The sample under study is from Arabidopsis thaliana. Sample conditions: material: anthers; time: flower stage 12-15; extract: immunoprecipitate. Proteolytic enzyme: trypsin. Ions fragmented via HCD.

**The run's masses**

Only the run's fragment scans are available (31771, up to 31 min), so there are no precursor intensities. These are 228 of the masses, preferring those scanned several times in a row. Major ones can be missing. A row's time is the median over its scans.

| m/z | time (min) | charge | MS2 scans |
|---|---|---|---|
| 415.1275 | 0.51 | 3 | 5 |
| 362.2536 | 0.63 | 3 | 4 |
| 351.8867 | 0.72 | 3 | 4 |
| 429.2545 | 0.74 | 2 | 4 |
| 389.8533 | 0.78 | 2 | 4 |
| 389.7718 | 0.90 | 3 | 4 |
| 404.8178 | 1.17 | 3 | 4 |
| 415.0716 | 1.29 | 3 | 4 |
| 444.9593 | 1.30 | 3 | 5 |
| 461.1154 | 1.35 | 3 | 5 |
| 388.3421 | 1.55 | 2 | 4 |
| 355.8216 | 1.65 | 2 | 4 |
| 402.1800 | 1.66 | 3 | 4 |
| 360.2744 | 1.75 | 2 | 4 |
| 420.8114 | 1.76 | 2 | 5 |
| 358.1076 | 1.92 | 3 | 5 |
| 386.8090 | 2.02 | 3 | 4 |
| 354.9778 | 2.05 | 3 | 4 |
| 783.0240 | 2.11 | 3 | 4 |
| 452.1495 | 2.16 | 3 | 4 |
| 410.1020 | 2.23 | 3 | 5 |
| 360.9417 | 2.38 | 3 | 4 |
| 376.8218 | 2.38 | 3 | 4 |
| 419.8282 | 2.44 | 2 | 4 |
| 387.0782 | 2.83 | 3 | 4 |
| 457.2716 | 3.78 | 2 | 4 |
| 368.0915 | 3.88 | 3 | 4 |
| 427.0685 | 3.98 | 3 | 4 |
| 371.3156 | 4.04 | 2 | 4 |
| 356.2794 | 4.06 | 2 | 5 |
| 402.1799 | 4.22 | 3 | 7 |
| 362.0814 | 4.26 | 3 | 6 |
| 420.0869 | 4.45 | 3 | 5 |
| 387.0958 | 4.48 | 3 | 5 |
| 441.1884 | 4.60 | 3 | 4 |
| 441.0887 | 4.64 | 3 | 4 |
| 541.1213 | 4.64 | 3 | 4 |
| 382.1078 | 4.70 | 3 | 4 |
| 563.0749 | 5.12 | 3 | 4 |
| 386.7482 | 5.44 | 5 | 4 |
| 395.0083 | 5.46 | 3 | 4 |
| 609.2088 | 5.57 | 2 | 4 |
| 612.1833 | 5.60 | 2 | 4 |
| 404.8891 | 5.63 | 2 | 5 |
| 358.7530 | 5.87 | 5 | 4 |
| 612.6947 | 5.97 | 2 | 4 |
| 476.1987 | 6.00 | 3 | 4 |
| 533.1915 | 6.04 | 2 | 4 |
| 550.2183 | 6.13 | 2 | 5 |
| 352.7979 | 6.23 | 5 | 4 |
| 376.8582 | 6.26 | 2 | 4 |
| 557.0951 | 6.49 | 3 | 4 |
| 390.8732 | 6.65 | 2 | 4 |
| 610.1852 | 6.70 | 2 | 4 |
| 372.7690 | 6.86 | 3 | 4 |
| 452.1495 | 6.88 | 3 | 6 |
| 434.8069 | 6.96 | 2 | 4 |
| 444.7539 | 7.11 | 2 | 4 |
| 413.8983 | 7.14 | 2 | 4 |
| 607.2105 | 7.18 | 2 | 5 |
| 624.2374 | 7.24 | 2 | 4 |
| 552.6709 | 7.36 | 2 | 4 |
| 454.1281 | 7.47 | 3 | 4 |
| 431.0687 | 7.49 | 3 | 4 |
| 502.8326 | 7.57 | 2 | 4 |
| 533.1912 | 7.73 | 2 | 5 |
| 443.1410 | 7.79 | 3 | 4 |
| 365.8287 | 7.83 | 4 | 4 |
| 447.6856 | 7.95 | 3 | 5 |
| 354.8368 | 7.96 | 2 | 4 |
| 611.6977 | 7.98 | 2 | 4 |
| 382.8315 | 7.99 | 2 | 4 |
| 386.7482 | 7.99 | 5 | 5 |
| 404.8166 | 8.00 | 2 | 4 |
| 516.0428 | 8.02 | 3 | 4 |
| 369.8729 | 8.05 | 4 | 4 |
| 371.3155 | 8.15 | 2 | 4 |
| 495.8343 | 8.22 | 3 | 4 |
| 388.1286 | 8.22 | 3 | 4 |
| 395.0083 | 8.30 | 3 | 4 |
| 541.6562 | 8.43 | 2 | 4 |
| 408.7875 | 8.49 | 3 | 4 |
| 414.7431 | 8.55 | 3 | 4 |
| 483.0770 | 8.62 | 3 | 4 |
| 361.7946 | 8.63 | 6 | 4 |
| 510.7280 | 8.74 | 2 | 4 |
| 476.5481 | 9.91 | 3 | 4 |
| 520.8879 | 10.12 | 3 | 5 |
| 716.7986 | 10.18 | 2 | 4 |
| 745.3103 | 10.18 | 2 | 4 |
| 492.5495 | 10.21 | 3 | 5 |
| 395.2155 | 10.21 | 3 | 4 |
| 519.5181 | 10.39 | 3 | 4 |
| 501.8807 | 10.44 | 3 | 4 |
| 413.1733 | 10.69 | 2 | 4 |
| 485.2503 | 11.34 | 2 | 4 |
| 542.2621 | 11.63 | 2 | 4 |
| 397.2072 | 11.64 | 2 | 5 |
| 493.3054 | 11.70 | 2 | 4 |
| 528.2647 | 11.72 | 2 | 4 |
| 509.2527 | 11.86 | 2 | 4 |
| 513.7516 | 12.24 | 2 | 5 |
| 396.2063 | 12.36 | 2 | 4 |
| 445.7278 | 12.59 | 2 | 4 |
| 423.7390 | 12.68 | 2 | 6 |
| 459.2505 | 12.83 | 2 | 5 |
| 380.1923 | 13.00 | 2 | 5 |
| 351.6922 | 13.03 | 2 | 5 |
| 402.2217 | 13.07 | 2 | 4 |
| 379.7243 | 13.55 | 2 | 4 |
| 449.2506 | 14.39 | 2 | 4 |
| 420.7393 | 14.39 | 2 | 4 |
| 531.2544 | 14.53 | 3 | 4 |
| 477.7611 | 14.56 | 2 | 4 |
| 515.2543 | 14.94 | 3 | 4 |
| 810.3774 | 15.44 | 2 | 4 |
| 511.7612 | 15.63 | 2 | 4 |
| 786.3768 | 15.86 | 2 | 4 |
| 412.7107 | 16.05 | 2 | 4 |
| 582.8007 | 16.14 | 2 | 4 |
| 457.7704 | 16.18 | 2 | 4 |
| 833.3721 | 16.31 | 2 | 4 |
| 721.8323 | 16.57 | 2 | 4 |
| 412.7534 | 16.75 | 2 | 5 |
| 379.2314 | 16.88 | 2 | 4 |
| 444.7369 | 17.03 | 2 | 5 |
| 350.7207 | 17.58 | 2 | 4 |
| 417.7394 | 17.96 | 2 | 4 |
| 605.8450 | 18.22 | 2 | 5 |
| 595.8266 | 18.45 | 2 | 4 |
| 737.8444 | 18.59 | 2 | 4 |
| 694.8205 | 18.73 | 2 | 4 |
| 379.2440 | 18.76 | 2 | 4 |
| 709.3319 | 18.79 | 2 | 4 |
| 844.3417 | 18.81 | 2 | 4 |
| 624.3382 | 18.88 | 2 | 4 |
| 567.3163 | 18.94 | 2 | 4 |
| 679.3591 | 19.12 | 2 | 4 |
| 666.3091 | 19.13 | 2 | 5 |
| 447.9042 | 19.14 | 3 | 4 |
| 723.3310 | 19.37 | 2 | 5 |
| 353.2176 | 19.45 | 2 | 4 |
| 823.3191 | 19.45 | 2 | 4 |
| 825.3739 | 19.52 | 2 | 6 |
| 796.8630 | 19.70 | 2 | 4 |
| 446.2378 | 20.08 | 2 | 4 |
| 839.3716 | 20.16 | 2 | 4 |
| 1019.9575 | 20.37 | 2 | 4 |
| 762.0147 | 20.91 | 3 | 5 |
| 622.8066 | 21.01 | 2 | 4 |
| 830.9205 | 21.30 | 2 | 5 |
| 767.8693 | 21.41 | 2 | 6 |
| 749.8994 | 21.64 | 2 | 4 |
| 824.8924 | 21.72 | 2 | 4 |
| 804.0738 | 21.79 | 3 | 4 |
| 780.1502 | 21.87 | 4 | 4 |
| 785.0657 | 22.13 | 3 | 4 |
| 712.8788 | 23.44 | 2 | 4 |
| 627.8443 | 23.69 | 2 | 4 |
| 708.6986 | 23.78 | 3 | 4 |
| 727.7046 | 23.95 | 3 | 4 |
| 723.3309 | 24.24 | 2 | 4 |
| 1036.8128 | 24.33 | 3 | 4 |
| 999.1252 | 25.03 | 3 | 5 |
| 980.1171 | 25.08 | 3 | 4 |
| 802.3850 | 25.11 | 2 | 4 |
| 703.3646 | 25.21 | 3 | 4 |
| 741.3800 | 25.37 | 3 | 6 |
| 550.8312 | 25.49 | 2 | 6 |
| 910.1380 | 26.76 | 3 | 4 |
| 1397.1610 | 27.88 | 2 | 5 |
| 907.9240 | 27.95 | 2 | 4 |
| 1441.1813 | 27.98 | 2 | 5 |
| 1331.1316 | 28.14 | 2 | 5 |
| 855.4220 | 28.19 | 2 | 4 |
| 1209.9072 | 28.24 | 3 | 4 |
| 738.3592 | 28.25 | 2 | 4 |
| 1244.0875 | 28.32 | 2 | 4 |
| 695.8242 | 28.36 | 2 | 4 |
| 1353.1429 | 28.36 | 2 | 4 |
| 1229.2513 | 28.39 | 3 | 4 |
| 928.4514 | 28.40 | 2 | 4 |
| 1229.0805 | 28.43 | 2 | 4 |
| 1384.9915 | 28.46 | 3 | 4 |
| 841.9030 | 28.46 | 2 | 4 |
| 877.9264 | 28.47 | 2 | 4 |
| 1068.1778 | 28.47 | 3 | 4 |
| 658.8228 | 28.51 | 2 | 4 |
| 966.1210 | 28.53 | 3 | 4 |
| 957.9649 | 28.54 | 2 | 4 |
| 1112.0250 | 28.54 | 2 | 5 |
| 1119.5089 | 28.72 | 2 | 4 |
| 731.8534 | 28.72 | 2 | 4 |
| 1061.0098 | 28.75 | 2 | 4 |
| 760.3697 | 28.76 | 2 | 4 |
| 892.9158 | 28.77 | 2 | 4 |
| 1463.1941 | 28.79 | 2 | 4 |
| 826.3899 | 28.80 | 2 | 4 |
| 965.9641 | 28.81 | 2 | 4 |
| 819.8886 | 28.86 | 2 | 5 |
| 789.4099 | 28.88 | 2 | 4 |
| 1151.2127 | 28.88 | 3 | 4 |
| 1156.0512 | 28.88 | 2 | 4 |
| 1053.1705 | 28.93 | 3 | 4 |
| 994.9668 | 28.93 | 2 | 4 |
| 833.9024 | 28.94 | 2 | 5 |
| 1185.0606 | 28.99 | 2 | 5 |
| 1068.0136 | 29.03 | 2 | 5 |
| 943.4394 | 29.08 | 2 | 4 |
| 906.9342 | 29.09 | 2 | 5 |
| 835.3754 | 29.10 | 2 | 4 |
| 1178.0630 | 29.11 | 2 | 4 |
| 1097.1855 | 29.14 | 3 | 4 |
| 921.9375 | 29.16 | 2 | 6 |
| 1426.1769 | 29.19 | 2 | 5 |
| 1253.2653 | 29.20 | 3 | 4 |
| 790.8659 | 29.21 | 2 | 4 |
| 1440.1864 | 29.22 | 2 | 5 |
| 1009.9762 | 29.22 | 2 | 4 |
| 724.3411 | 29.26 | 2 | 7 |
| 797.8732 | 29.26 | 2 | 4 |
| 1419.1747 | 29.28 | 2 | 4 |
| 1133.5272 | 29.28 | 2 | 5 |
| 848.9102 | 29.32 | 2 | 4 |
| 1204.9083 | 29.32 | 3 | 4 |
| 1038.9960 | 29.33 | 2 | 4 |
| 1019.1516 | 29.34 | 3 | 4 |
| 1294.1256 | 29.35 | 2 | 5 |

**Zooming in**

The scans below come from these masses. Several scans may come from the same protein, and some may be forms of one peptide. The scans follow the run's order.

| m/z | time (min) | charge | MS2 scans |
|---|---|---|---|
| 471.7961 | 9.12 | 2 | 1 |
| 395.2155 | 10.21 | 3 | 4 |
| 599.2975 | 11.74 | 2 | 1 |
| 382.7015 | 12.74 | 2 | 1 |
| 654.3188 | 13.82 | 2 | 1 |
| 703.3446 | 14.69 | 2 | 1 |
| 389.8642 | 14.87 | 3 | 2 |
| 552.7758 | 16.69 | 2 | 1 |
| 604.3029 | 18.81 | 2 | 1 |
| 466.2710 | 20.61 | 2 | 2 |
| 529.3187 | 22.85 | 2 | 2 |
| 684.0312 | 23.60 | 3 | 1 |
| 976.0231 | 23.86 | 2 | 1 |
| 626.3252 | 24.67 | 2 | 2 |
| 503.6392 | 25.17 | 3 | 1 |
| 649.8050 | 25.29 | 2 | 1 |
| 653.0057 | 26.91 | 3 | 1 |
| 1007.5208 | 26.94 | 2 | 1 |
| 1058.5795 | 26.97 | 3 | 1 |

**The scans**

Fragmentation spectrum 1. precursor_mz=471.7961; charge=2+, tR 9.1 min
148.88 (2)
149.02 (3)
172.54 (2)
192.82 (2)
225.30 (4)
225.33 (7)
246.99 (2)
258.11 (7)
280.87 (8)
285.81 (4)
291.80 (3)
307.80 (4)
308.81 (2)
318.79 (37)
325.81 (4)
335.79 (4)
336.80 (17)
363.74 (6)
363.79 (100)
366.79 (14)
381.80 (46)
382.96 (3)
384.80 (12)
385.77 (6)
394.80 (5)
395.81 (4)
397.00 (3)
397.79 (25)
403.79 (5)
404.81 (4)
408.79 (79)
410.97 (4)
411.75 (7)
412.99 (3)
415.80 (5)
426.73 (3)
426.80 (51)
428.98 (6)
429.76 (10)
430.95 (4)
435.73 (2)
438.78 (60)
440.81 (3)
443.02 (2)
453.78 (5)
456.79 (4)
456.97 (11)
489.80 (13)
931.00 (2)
Peptide candidates: not identified

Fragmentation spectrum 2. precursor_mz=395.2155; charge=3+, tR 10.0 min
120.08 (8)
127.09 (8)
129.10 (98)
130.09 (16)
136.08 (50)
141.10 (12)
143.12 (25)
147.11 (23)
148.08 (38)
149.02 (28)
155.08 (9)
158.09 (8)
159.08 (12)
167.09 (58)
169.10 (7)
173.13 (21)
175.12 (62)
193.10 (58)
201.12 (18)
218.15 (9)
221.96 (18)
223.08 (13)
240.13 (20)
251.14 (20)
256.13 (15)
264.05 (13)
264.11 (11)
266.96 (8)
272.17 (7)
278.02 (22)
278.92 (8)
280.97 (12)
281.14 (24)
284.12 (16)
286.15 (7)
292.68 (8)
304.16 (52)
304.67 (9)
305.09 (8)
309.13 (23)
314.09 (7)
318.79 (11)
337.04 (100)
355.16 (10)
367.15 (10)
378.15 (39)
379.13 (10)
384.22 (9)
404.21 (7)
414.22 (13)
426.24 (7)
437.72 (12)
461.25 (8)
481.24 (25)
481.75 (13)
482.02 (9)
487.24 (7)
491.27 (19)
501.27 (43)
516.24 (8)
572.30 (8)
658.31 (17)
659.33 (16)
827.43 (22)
Peptide candidates: {"VEKPASAPE[+57.0215]AK": 0.40, "none of these": 0.60}
Annotation:
m/z 129.10: y1-18
m/z 130.09: y1-17
m/z 147.11: y1
m/z 201.12: a2
m/z 218.15: y2
m/z 251.14: y4(2+)
m/z 404.21: y3
m/z 414.22: y8(2+)
m/z 501.27: y4
m/z 659.33: y6
m/z 827.43: y8

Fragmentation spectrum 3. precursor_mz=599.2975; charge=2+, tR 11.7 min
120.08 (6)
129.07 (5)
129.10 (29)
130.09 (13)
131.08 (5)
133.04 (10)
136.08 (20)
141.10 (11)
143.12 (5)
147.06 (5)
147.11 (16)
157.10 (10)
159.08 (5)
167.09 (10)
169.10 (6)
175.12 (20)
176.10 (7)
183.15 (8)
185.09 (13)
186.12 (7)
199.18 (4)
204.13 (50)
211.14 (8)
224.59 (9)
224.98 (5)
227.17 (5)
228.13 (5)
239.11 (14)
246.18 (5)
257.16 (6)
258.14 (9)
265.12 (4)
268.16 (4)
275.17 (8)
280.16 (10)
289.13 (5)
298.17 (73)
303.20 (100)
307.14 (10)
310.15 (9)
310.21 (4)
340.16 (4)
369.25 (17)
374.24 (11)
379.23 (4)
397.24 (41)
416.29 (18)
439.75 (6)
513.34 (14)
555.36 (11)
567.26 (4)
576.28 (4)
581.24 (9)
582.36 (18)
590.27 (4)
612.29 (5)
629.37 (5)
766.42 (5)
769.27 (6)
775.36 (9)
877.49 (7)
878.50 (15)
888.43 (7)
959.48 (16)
Peptide candidates: {"THAIYHWNR": 0.70, "none of these": 0.30}
Annotation:
m/z 136.08: Y immonium
m/z 175.12: y1
m/z 239.11: b2
m/z 310.15: b3
m/z 612.29: y4
m/z 775.36: y5
m/z 888.43: y6
m/z 959.48: y7

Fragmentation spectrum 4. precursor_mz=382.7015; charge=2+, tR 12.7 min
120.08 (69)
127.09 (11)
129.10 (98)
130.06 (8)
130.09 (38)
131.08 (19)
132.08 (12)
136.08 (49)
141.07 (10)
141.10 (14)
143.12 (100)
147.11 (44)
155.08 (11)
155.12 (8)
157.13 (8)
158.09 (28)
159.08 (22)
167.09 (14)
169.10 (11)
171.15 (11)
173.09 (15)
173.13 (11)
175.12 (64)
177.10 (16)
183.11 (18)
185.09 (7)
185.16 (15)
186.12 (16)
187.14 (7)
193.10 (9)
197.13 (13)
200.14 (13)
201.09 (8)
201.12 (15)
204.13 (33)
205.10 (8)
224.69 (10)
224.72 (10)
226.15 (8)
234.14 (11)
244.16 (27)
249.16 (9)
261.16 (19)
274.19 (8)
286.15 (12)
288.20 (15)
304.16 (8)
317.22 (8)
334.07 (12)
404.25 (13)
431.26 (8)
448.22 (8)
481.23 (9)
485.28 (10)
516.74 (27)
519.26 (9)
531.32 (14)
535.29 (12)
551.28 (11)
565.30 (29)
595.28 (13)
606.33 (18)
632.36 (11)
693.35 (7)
Peptide candidates: {"ASAMSLGK": 0.99}
Annotation:
m/z 129.10: y1-18
m/z 130.09: y1-17
m/z 131.08: a2
m/z 141.07: b2-18
m/z 147.11: y1
m/z 159.08: b2
m/z 186.12: y2-18
m/z 204.13: y2
m/z 317.22: y3
m/z 404.25: y4
m/z 535.29: y5
m/z 606.33: y6
m/z 693.35: y7

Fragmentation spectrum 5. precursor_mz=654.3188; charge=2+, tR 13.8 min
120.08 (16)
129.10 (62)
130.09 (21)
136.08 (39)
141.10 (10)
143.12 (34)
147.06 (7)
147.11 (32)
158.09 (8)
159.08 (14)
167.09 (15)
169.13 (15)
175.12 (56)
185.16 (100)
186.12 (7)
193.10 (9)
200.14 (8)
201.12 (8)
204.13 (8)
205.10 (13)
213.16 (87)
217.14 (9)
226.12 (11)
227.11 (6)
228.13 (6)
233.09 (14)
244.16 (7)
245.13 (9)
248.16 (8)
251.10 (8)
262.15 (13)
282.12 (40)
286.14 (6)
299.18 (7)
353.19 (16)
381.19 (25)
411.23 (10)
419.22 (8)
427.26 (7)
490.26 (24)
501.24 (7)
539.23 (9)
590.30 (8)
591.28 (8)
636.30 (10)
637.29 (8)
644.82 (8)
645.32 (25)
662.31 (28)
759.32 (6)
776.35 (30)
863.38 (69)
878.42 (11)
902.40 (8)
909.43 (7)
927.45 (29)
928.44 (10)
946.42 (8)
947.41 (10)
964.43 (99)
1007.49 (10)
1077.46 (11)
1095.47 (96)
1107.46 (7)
Peptide candidates: {"VLMTSNGDEVSR": 0.99}
Annotation:
m/z 158.09: y1-17
m/z 175.12: y1
m/z 185.16: a2
m/z 205.10: internal MT-28
m/z 213.16: b2
m/z 217.14: internal LM-28
m/z 233.09: internal MT
m/z 245.13: internal LM
m/z 262.15: y2
m/z 490.26: y4
m/z 539.23: y10-18(2+)
m/z 662.31: y6
m/z 759.32: y7-17
m/z 776.35: y7
m/z 863.38: y8
m/z 946.42: y9-18
m/z 947.41: b9
m/z 964.43: y9
m/z 1077.46: y10-18
m/z 1095.47: y10

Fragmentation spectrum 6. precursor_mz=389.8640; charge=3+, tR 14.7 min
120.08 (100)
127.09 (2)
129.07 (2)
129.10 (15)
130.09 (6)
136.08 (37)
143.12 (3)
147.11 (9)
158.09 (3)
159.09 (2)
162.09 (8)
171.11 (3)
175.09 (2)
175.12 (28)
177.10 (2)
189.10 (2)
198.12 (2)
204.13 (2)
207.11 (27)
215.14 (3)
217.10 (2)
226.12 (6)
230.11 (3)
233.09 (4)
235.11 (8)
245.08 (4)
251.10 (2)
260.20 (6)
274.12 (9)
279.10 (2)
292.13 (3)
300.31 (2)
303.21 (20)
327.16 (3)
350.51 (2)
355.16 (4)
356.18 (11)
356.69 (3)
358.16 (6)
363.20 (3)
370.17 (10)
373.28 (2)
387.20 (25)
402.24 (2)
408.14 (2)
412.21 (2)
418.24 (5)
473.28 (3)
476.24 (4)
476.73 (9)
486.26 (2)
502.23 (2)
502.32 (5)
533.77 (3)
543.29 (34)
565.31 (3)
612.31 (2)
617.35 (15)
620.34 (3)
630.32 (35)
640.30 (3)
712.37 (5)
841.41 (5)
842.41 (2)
Peptide candidates: {"TPQEFFDKR": 0.99}
Annotation:
m/z 120.08: F immonium
m/z 158.09: y1-17
m/z 171.11: a2
m/z 175.12: y1
m/z 303.21: y2
m/z 327.16: b3
m/z 355.16: internal PQE
m/z 356.18: y8(3+)
m/z 356.69: y5(2+)
m/z 412.21: y6-18(2+)
m/z 418.24: y3
m/z 476.24: y7-18(2+)
m/z 476.73: y7-17(2+)
m/z 533.77: y8(2+)
m/z 565.31: y4
m/z 712.37: y5
m/z 841.41: y6
Probable second peptide in the scan: FSGVPDR [z=2] - b2 235.11, b3 292.13, y3 387.20, y4 486.26, y5 543.29, y6 630.32

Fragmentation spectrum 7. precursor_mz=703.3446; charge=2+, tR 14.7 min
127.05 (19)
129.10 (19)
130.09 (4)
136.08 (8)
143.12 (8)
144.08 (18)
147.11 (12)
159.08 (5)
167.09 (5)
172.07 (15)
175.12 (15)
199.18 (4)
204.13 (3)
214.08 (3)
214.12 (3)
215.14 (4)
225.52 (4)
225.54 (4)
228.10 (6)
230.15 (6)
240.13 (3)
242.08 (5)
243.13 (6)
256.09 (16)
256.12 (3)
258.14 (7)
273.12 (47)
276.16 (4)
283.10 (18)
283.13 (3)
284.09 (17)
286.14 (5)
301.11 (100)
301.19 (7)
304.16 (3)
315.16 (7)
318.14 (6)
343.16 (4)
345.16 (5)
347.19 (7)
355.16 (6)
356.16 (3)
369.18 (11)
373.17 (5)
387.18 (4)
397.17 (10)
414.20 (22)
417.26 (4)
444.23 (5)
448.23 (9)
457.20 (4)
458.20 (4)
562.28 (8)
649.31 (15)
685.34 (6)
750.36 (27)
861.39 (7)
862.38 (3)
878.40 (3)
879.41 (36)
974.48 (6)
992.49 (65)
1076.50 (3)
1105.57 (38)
Peptide candidates: {"[+57.0215]-NEILETSNTAEK": 0.55, "NE[+57.0215]ILETSNTAEK": 0.30, "none of these": 0.15}
The peaks do not settle the modification site.
Annotation for the leading candidate:
m/z 129.10: y1-18
m/z 130.09: y1-17
m/z 144.08: a1
m/z 147.11: y1
m/z 172.07: b1
m/z 215.14: internal EI-28
m/z 243.13: internal EI
m/z 258.14: y2-18
m/z 273.12: a2
m/z 276.16: y2
m/z 283.10: b2-18
m/z 284.09: b2-17
m/z 301.11: b2
m/z 347.19: y3
m/z 397.17: b3-17
m/z 414.20: b3
m/z 448.23: y4
m/z 562.28: y5
m/z 649.31: y6
m/z 750.36: y7
m/z 861.39: y8-18
m/z 862.38: y8-17
m/z 879.41: y8
m/z 974.48: y9-18
m/z 992.49: y9
m/z 1105.57: y10

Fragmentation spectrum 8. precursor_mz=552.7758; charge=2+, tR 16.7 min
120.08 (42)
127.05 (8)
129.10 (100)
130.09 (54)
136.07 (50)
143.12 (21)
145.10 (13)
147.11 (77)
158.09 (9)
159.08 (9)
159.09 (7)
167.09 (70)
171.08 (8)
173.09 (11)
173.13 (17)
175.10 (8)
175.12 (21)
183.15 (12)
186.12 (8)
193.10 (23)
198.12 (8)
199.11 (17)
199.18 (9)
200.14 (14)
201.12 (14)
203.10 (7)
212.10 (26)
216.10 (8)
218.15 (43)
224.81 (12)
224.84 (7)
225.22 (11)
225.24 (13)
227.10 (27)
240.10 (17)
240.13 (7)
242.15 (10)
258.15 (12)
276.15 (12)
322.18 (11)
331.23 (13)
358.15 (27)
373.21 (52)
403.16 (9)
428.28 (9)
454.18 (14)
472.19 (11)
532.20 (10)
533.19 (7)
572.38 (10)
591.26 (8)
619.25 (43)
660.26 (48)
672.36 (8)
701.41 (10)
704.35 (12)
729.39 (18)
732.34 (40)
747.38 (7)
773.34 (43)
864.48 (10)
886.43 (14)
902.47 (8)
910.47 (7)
Peptide candidates: {"H[+57.0215]YNFLPEK": 0.60, "[+57.0215]-HYNFLPEK": 0.30}
The peaks do not settle the modification site.
Annotation for the leading candidate:
m/z 120.08: F immonium
m/z 129.10: y1-18
m/z 130.09: y1-17
m/z 136.07: Y immonium
m/z 147.11: y1
m/z 167.09: a1
m/z 199.11: internal PE-28
m/z 227.10: internal PE
m/z 258.15: y2-18
m/z 276.15: y2
m/z 358.15: b2
m/z 373.21: y3
m/z 454.18: b3-18
m/z 472.19: b3
m/z 619.25: b4
m/z 704.35: a5
m/z 729.39: y6-18
m/z 732.34: b5
m/z 910.47: y7

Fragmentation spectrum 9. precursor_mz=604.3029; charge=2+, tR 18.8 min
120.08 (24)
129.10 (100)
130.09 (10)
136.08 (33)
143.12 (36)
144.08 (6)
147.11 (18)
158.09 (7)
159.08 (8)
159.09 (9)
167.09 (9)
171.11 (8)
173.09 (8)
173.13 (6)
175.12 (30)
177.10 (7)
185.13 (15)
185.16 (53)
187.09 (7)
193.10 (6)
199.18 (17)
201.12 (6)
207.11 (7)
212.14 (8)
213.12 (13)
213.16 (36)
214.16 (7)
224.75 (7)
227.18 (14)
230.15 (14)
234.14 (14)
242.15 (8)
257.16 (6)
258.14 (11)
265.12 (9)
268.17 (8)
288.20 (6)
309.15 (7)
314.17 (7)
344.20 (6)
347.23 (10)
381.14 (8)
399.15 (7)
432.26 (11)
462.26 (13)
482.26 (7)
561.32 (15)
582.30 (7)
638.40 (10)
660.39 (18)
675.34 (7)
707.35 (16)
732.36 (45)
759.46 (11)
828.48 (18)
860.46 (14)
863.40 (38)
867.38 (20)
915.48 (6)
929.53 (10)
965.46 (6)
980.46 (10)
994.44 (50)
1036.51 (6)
Peptide candidates: {"LVMMGNEGSLR via the M+1 peak": 0.99}
Annotation:
m/z 158.09: y1-17
m/z 175.12: y1
m/z 185.16: a2
m/z 213.16: b2
m/z 258.14: internal GSL
m/z 288.20: y2
m/z 344.20: b3
m/z 432.26: y4
m/z 675.34: y6
m/z 732.36: y7
m/z 863.40: y8
m/z 994.44: y9

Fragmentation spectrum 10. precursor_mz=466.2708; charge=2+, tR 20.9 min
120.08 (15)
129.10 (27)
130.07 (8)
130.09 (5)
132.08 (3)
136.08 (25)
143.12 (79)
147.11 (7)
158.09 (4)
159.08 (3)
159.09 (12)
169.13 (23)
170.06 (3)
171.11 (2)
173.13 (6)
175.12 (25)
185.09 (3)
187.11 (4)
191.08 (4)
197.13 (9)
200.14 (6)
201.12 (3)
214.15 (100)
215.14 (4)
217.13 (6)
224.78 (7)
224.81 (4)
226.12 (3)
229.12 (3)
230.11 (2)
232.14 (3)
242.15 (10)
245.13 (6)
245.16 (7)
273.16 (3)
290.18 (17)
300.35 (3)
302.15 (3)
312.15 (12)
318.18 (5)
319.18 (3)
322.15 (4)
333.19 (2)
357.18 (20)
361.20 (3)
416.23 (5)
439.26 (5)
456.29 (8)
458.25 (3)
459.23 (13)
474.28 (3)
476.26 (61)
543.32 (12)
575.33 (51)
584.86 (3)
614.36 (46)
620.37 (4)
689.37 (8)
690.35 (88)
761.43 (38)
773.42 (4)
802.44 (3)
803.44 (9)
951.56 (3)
Peptide candidates: {"[+57.0215]-IFASPLAR": 0.85, "none of these": 0.15}
Annotation:
m/z 120.08: F immonium
m/z 143.12: a1
m/z 158.09: y1-17
m/z 171.11: b1
m/z 175.12: y1
m/z 290.18: a2
m/z 318.18: b2
m/z 439.26: y4-17
m/z 456.29: y4
m/z 543.32: y5
m/z 614.36: y6
m/z 761.43: y7

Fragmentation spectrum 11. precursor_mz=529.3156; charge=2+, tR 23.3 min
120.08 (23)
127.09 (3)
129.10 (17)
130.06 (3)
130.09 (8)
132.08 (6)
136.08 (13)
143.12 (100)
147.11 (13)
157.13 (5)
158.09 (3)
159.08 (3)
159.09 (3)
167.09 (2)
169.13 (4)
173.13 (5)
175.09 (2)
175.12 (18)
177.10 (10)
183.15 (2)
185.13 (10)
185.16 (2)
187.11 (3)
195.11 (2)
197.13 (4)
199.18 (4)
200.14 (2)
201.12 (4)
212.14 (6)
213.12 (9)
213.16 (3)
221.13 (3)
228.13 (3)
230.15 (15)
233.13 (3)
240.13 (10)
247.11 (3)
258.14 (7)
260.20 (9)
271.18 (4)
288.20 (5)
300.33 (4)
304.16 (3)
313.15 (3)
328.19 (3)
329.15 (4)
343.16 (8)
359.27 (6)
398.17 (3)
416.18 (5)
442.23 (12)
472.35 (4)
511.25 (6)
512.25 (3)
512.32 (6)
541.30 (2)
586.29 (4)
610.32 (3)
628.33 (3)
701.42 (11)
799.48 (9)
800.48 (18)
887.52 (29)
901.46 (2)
Peptide candidates: {"[+57.0215]-ISVNDLVIK": 0.85, "none of these": 0.15}
Annotation:
m/z 129.10: y1-18
m/z 130.09: y1-17
m/z 143.12: a1
m/z 147.11: y1
m/z 185.16: internal LV-28
m/z 187.11: internal SV
m/z 213.16: internal LV
m/z 230.15: a2
m/z 240.13: b2-18
m/z 258.14: b2
m/z 260.20: y2
m/z 328.19: internal DLV
m/z 329.15: internal VND
m/z 343.16: internal NDL
m/z 359.27: y3
m/z 416.18: internal SVND
m/z 442.23: internal VNDL
m/z 472.35: y4
m/z 586.29: b5
m/z 701.42: y6
m/z 800.48: y7
m/z 887.52: y8

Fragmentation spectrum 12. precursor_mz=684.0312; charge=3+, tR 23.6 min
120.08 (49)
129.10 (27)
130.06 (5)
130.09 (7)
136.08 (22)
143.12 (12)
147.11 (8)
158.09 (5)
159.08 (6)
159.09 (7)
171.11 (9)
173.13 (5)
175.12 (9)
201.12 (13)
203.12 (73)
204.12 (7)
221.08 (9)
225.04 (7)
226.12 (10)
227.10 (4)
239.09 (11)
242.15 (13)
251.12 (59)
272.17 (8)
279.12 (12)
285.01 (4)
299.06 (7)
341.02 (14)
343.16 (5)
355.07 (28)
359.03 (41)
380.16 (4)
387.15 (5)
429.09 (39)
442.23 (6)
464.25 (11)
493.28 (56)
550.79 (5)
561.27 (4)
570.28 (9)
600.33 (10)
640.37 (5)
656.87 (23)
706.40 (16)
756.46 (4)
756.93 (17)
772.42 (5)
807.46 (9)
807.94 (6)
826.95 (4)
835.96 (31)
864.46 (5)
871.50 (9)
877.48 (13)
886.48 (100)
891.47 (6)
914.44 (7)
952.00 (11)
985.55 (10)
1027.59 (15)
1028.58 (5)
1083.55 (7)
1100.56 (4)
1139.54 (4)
Peptide candidates: {"FMTGTTVLVDGAQSLTRPR": 0.99}
Annotation:
m/z 120.08: F immonium
m/z 158.09: y1-17
m/z 159.08: internal TG
m/z 173.13: internal TV-28
m/z 175.12: y1
m/z 201.12: internal TV
m/z 251.12: a2
m/z 272.17: y2
m/z 279.12: b2
m/z 343.16: internal VDGA
m/z 380.16: b3
m/z 493.28: y9(2+)
m/z 550.79: y10(2+)
m/z 600.33: y11(2+)
m/z 656.87: y12(2+)
m/z 706.40: y13(2+)
m/z 756.93: y14(2+)
m/z 807.46: y15(2+)
m/z 826.95: y16-18(2+)
m/z 835.96: y16(2+)
m/z 877.48: y17-18(2+)
m/z 886.48: y17(2+)
m/z 952.00: y18(2+)
m/z 985.55: y9
m/z 1083.55: y10-17

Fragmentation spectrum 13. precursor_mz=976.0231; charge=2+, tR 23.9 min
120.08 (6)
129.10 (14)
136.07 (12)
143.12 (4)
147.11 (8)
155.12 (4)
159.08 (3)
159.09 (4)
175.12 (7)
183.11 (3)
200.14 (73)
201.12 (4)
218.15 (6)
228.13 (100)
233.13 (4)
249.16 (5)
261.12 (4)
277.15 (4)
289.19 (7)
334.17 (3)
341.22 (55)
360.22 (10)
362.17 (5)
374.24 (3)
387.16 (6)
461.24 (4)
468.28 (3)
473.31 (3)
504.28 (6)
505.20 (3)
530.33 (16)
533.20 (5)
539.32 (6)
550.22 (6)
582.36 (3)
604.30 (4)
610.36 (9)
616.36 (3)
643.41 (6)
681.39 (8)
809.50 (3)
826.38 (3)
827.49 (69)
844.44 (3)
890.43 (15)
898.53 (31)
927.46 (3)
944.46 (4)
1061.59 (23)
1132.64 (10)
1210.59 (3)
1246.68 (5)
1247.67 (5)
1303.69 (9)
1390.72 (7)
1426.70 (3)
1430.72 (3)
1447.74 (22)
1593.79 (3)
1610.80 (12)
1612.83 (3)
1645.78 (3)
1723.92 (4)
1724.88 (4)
Peptide candidates: {"[+57.0215]-AVLYGSGNAYAPSLGLAAAK": 0.75, "none of these": 0.25}
Annotation:
m/z 129.10: y1-18
m/z 136.07: Y immonium
m/z 147.11: y1
m/z 200.14: a2
m/z 201.12: y2-17
m/z 218.15: y2
m/z 228.13: b2
m/z 249.16: internal LY-28
m/z 277.15: internal LY
m/z 289.19: y3
m/z 334.17: internal LYG
m/z 341.22: b3
m/z 360.22: y4
m/z 468.28: internal PSLGL
m/z 473.31: y5
m/z 504.28: b4
m/z 530.33: y6
m/z 539.32: internal PSLGLA
m/z 643.41: y7
m/z 809.50: y9-18
m/z 827.49: y9
m/z 890.43: b9
m/z 898.53: y10
m/z 1061.59: y11
m/z 1132.64: y12
m/z 1246.68: y13
m/z 1303.69: y14
m/z 1390.72: y15
m/z 1430.72: y16-17
m/z 1447.74: y16
m/z 1593.79: y17-17
m/z 1610.80: y17
m/z 1723.92: y18

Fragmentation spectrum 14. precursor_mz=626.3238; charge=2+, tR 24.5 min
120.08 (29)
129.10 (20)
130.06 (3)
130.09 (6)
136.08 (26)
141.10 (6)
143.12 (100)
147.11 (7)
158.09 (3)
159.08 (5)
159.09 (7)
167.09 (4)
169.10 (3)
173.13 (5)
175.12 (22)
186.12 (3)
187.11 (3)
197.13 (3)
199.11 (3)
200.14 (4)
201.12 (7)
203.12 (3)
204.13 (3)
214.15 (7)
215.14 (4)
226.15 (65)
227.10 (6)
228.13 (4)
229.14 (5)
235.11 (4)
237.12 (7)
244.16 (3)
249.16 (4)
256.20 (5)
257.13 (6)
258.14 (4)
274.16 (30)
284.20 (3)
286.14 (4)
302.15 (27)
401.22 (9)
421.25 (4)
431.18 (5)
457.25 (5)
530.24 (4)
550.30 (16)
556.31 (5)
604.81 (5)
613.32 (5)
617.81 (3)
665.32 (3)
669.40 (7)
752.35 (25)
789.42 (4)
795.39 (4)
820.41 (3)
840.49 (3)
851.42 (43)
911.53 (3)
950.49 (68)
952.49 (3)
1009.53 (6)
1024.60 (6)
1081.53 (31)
Peptide candidates: {"[+57.0215]-IMVVSDEVFR": 0.80, "none of these": 0.20}
Annotation:
m/z 120.08: F immonium
m/z 143.12: a1
m/z 158.09: y1-17
m/z 169.10: internal VS-18
m/z 175.12: y1
m/z 187.11: internal VS
m/z 274.16: a2
m/z 302.15: b2
m/z 401.22: b3
m/z 421.25: y3
m/z 431.18: internal VSDE
m/z 550.30: y4
m/z 617.81: prec-17(2+)
m/z 665.32: y5
m/z 752.35: y6
m/z 851.42: y7
m/z 950.49: y8
m/z 1081.53: y9

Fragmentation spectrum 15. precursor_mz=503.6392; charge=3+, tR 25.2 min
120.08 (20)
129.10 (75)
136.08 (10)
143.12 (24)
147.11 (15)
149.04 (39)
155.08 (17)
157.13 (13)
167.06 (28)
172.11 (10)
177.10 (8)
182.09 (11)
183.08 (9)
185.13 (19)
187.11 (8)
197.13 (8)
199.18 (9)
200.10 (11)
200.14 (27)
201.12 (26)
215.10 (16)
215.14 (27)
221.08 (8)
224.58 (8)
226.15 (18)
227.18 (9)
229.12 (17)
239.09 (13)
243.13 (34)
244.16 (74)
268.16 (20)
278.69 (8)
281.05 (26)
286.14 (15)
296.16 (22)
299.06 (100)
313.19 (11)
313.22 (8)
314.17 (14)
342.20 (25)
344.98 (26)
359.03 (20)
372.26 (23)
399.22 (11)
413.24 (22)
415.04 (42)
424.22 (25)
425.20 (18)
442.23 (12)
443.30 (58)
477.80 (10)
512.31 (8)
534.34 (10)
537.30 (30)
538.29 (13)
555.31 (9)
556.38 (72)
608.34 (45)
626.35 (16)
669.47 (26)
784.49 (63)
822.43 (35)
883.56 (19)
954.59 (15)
Peptide candidates: {"QAIELAVDILAKPK": 0.99}
Annotation:
m/z 129.10: y1-18
m/z 147.11: y1
m/z 157.13: internal AI-28
m/z 172.11: a2
m/z 182.09: b2-18
m/z 183.08: b2-17
m/z 185.13: internal AI
m/z 187.11: internal VD-28
m/z 199.18: internal IL-28
m/z 200.10: b2
m/z 200.14: internal AK
m/z 201.12: internal DI-28
m/z 215.10: internal VD
m/z 215.14: internal IE-28
m/z 226.15: y2-18
m/z 227.18: internal IL
m/z 229.12: internal DI
m/z 243.13: internal IE
m/z 244.16: y2
m/z 278.69: y5(2+)
m/z 286.14: internal AVD
m/z 296.16: b3-17
m/z 313.19: b3
m/z 313.22: internal LAK
m/z 314.17: internal AIE
m/z 342.20: internal DIL
m/z 372.26: y3
m/z 399.22: internal LAVD
m/z 413.24: internal ELAV
m/z 424.22: b4-18
m/z 425.20: b4-17
m/z 442.23: b4
m/z 443.30: y4
m/z 477.80: y9(2+)
m/z 534.34: y10(2+)
m/z 537.30: b5-18
m/z 555.31: b5
m/z 556.38: y5
m/z 608.34: b6-18
m/z 626.35: b6
m/z 669.47: y6
m/z 784.49: y7
m/z 822.43: b8-18
m/z 883.56: y8
m/z 954.59: y9

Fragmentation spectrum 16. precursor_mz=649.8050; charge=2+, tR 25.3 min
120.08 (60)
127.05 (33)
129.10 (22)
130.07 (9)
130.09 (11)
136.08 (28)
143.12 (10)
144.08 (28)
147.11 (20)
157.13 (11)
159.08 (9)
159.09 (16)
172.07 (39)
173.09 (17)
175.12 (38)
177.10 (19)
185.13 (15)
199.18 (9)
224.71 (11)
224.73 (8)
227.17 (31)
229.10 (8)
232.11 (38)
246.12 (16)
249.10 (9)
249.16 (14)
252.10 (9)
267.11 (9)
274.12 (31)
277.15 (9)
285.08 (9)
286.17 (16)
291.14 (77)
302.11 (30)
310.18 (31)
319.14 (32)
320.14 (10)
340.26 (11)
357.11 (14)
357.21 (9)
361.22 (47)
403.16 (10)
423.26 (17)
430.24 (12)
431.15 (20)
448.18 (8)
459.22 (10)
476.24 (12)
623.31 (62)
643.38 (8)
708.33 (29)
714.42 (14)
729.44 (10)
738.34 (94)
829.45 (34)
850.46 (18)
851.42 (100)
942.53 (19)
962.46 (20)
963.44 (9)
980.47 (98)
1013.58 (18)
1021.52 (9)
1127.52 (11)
Peptide candidates: {"[+57.0215]-NFEIDFDSVR": 0.85, "none of these": 0.15}
Annotation:
m/z 120.08: F immonium
m/z 144.08: a1
m/z 172.07: b1
m/z 175.12: y1
m/z 291.14: a2
m/z 302.11: b2-17
m/z 319.14: b2
m/z 361.22: y3
m/z 431.15: b3-17
m/z 448.18: b3
m/z 459.22: y4-17
m/z 476.24: y4
m/z 623.31: y5
m/z 738.34: y6
m/z 851.42: y7
m/z 962.46: y8-18
m/z 963.44: y8-17
m/z 980.47: y8
m/z 1127.52: y9

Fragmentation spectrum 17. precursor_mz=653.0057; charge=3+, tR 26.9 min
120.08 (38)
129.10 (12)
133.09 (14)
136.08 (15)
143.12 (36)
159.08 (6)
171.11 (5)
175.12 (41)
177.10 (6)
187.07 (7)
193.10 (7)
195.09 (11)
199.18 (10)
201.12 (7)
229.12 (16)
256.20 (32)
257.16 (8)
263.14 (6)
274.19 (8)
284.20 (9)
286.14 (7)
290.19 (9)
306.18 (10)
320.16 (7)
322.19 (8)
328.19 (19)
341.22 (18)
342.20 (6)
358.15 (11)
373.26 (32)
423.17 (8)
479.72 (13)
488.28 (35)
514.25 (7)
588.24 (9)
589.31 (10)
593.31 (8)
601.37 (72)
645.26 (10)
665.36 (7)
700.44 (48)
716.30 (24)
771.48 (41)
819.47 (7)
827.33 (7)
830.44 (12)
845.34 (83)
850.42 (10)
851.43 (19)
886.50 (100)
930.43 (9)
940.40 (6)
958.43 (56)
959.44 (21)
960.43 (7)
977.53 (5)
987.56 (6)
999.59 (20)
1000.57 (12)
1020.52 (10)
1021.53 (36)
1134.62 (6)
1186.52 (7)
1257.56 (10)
Peptide candidates: {"GHYTEGAELIDAVLDVVR": 0.99}
Annotation:
m/z 136.08: Y immonium
m/z 143.12: internal AV-28
m/z 159.08: internal EG-28
m/z 171.11: internal AV
m/z 175.12: y1
m/z 187.07: internal EG
m/z 195.09: b2
m/z 201.12: internal ID-28
m/z 229.12: internal ID
m/z 257.16: y2-17
m/z 274.19: y2
m/z 284.20: internal AVL
m/z 286.14: internal DAV
m/z 328.19: internal VLD
m/z 342.20: y6-17(2+)
m/z 358.15: b3
m/z 373.26: y3
m/z 423.17: b8(2+)
m/z 479.72: b9(2+)
m/z 488.28: y4
m/z 588.24: b5
m/z 601.37: y5
m/z 645.26: b6
m/z 700.44: y6
m/z 716.30: b7
m/z 771.48: y7
m/z 827.33: b8-18
m/z 845.34: b8
m/z 886.50: y8
m/z 930.43: a9
m/z 958.43: b9
m/z 999.59: y9

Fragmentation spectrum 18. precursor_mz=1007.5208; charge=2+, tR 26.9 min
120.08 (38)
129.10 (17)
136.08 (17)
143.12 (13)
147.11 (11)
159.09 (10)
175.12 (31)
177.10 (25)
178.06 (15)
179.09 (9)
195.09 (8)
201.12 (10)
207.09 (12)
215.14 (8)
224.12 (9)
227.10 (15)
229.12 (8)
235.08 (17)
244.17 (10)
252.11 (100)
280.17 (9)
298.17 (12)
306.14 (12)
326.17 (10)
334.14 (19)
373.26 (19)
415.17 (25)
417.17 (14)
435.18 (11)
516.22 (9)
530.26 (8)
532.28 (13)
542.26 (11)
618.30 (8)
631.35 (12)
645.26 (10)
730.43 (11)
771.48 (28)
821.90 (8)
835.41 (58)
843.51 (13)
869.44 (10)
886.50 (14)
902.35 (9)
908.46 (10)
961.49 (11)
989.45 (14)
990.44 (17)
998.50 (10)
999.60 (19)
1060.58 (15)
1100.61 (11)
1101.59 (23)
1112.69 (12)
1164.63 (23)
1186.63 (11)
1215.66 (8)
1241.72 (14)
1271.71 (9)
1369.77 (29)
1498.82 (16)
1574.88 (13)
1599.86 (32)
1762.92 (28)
Peptide candidates: {"[+57.0215]-GHYTEGAELIDAVLDVVR": 0.40, "GH[+57.0215]YTEGAELIDAVLDVVR": 0.35, "none of these": 0.25}
The peaks do not settle the modification site.
Annotation for the leading candidate:
m/z 136.08: Y immonium
m/z 175.12: y1
m/z 224.12: a2
m/z 252.11: b2
m/z 373.26: y3
m/z 415.17: b3
m/z 516.22: b4
m/z 645.26: b5
m/z 771.48: y7
m/z 886.50: y8
m/z 998.50: prec-18(2+)
m/z 1241.72: y11
m/z 1369.77: y13
m/z 1498.82: y14
m/z 1599.86: y15
m/z 1762.92: y16

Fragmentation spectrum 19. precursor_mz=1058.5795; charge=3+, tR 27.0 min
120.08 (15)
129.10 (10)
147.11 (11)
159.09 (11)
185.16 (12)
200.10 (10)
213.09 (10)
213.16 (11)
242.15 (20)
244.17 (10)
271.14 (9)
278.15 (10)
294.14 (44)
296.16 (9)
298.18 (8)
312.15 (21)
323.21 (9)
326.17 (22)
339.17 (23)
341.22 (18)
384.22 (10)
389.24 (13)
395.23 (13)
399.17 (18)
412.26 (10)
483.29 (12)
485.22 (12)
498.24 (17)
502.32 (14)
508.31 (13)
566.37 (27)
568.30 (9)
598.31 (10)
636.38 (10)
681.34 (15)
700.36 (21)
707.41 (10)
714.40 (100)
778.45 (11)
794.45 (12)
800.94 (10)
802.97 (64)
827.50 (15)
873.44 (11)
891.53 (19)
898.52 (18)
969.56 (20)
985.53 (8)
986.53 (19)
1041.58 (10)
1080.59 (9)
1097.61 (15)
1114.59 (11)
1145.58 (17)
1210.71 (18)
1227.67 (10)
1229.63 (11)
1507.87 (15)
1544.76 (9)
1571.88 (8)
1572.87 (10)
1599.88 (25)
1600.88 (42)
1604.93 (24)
Peptide candidates: {"VLQAAQDFLQINNNPPTVIQAAIPDILEK": 0.99}
Annotation:
m/z 120.08: F immonium
m/z 129.10: y1-18
m/z 147.11: y1
m/z 185.16: a2
m/z 200.10: internal QA
m/z 213.09: internal PD
m/z 213.16: b2
m/z 242.15: internal LQ
m/z 271.14: internal QAA
m/z 278.15: internal PPT-18
m/z 296.16: internal PPT
m/z 298.18: internal PTV
m/z 323.21: b3-18
m/z 326.17: internal IPD
m/z 341.22: b3
m/z 384.22: internal LQAA
m/z 389.24: y3
m/z 395.23: b4-17
m/z 412.26: b4
m/z 483.29: b5
m/z 502.32: y4
m/z 508.31: internal PPTVI
m/z 568.30: internal PDILE
m/z 714.40: y6
m/z 794.45: y15-17(2+)
m/z 802.97: y15(2+)
m/z 827.50: y7
m/z 873.44: b8
m/z 898.52: y8
m/z 969.56: y9
m/z 986.53: b9
m/z 1080.59: y10-17
m/z 1097.61: y10
m/z 1114.59: b10
m/z 1210.71: y11
m/z 1227.67: b11
m/z 1507.87: y14
m/z 1604.93: y15

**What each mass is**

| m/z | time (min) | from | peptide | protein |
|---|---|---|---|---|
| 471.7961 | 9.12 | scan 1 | no label | - |
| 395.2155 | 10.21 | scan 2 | VEKPASAPE[+57.0215]AK (only a guess) | At3g13930, if the peptide is right |
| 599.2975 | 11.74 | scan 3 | THAIYHWNR (uncertain) | PAP26, if the peptide is right |
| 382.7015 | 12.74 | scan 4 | ASAMSLGK | F28J7.36 |
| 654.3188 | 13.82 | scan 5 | VLMTSNGDEVSR | F28J7.36 |
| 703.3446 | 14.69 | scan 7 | [+57.0215]-NEILETSNTAEK (uncertain) | CORI3, if the peptide is right |
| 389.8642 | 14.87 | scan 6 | TPQEFFDKR | CORI3 |
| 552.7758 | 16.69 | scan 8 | H[+57.0215]YNFLPEK (site uncertain) | CORI3 |
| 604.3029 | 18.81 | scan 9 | LVMMGNEGSLR via the M+1 peak | F28J7.36 |
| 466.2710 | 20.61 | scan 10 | [+57.0215]-IFASPLAR | At3g13930 |
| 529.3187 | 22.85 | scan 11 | [+57.0215]-ISVNDLVIK | At3g13930 |
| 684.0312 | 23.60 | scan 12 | FMTGTTVLVDGAQSLTRPR | F28J7.36 |
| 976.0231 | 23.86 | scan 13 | [+57.0215]-AVLYGSGNAYAPSLGLAAAK (uncertain) | CORI3, if the peptide is right |
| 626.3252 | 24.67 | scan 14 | [+57.0215]-IMVVSDEVFR (uncertain) | CORI3, if the peptide is right |
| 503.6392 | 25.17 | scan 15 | QAIELAVDILAKPK | CORI3 |
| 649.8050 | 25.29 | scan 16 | [+57.0215]-NFEIDFDSVR | CORI3 |
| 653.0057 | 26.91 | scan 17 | GHYTEGAELIDAVLDVVR | TUBB6 (or a close relative) |
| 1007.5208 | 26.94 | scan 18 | [+57.0215]-GHYTEGAELIDAVLDVVR (only a guess) | TUBB6 (or a close relative), if the peptide is right |
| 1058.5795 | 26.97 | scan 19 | VLQAAQDFLQINNNPPTVIQAAIPDILEK | CORI3 |

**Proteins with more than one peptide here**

- Scans 4, 5, 9 and 12: 4 peptides of F28J7.36 protein (F28J7.36, Q9SGI2). These scans cover residues 8-19, 32-42, 205-212 and 273-291 of its 296 residues.
- Scans 6, 8, 15, 16 and 19: 5 peptides of Cystine lyase CORI3 (CORI3, Q9SUR6). These scans cover residues 111-124, 150-167 and 271-308 of its 422 residues. Scans 7, 13 and 14 may belong here too.
- Scans 10 and 11: 2 peptides of Dihydrolipoyllysine-residue acetyltransferase component 2 of pyruvate dehydrogenase complex, mitochondrial (At3g13930, Q8RWN9). These scans cover residues 247-254 and 365-373 of its 539 residues. Scan 2 may belong here too.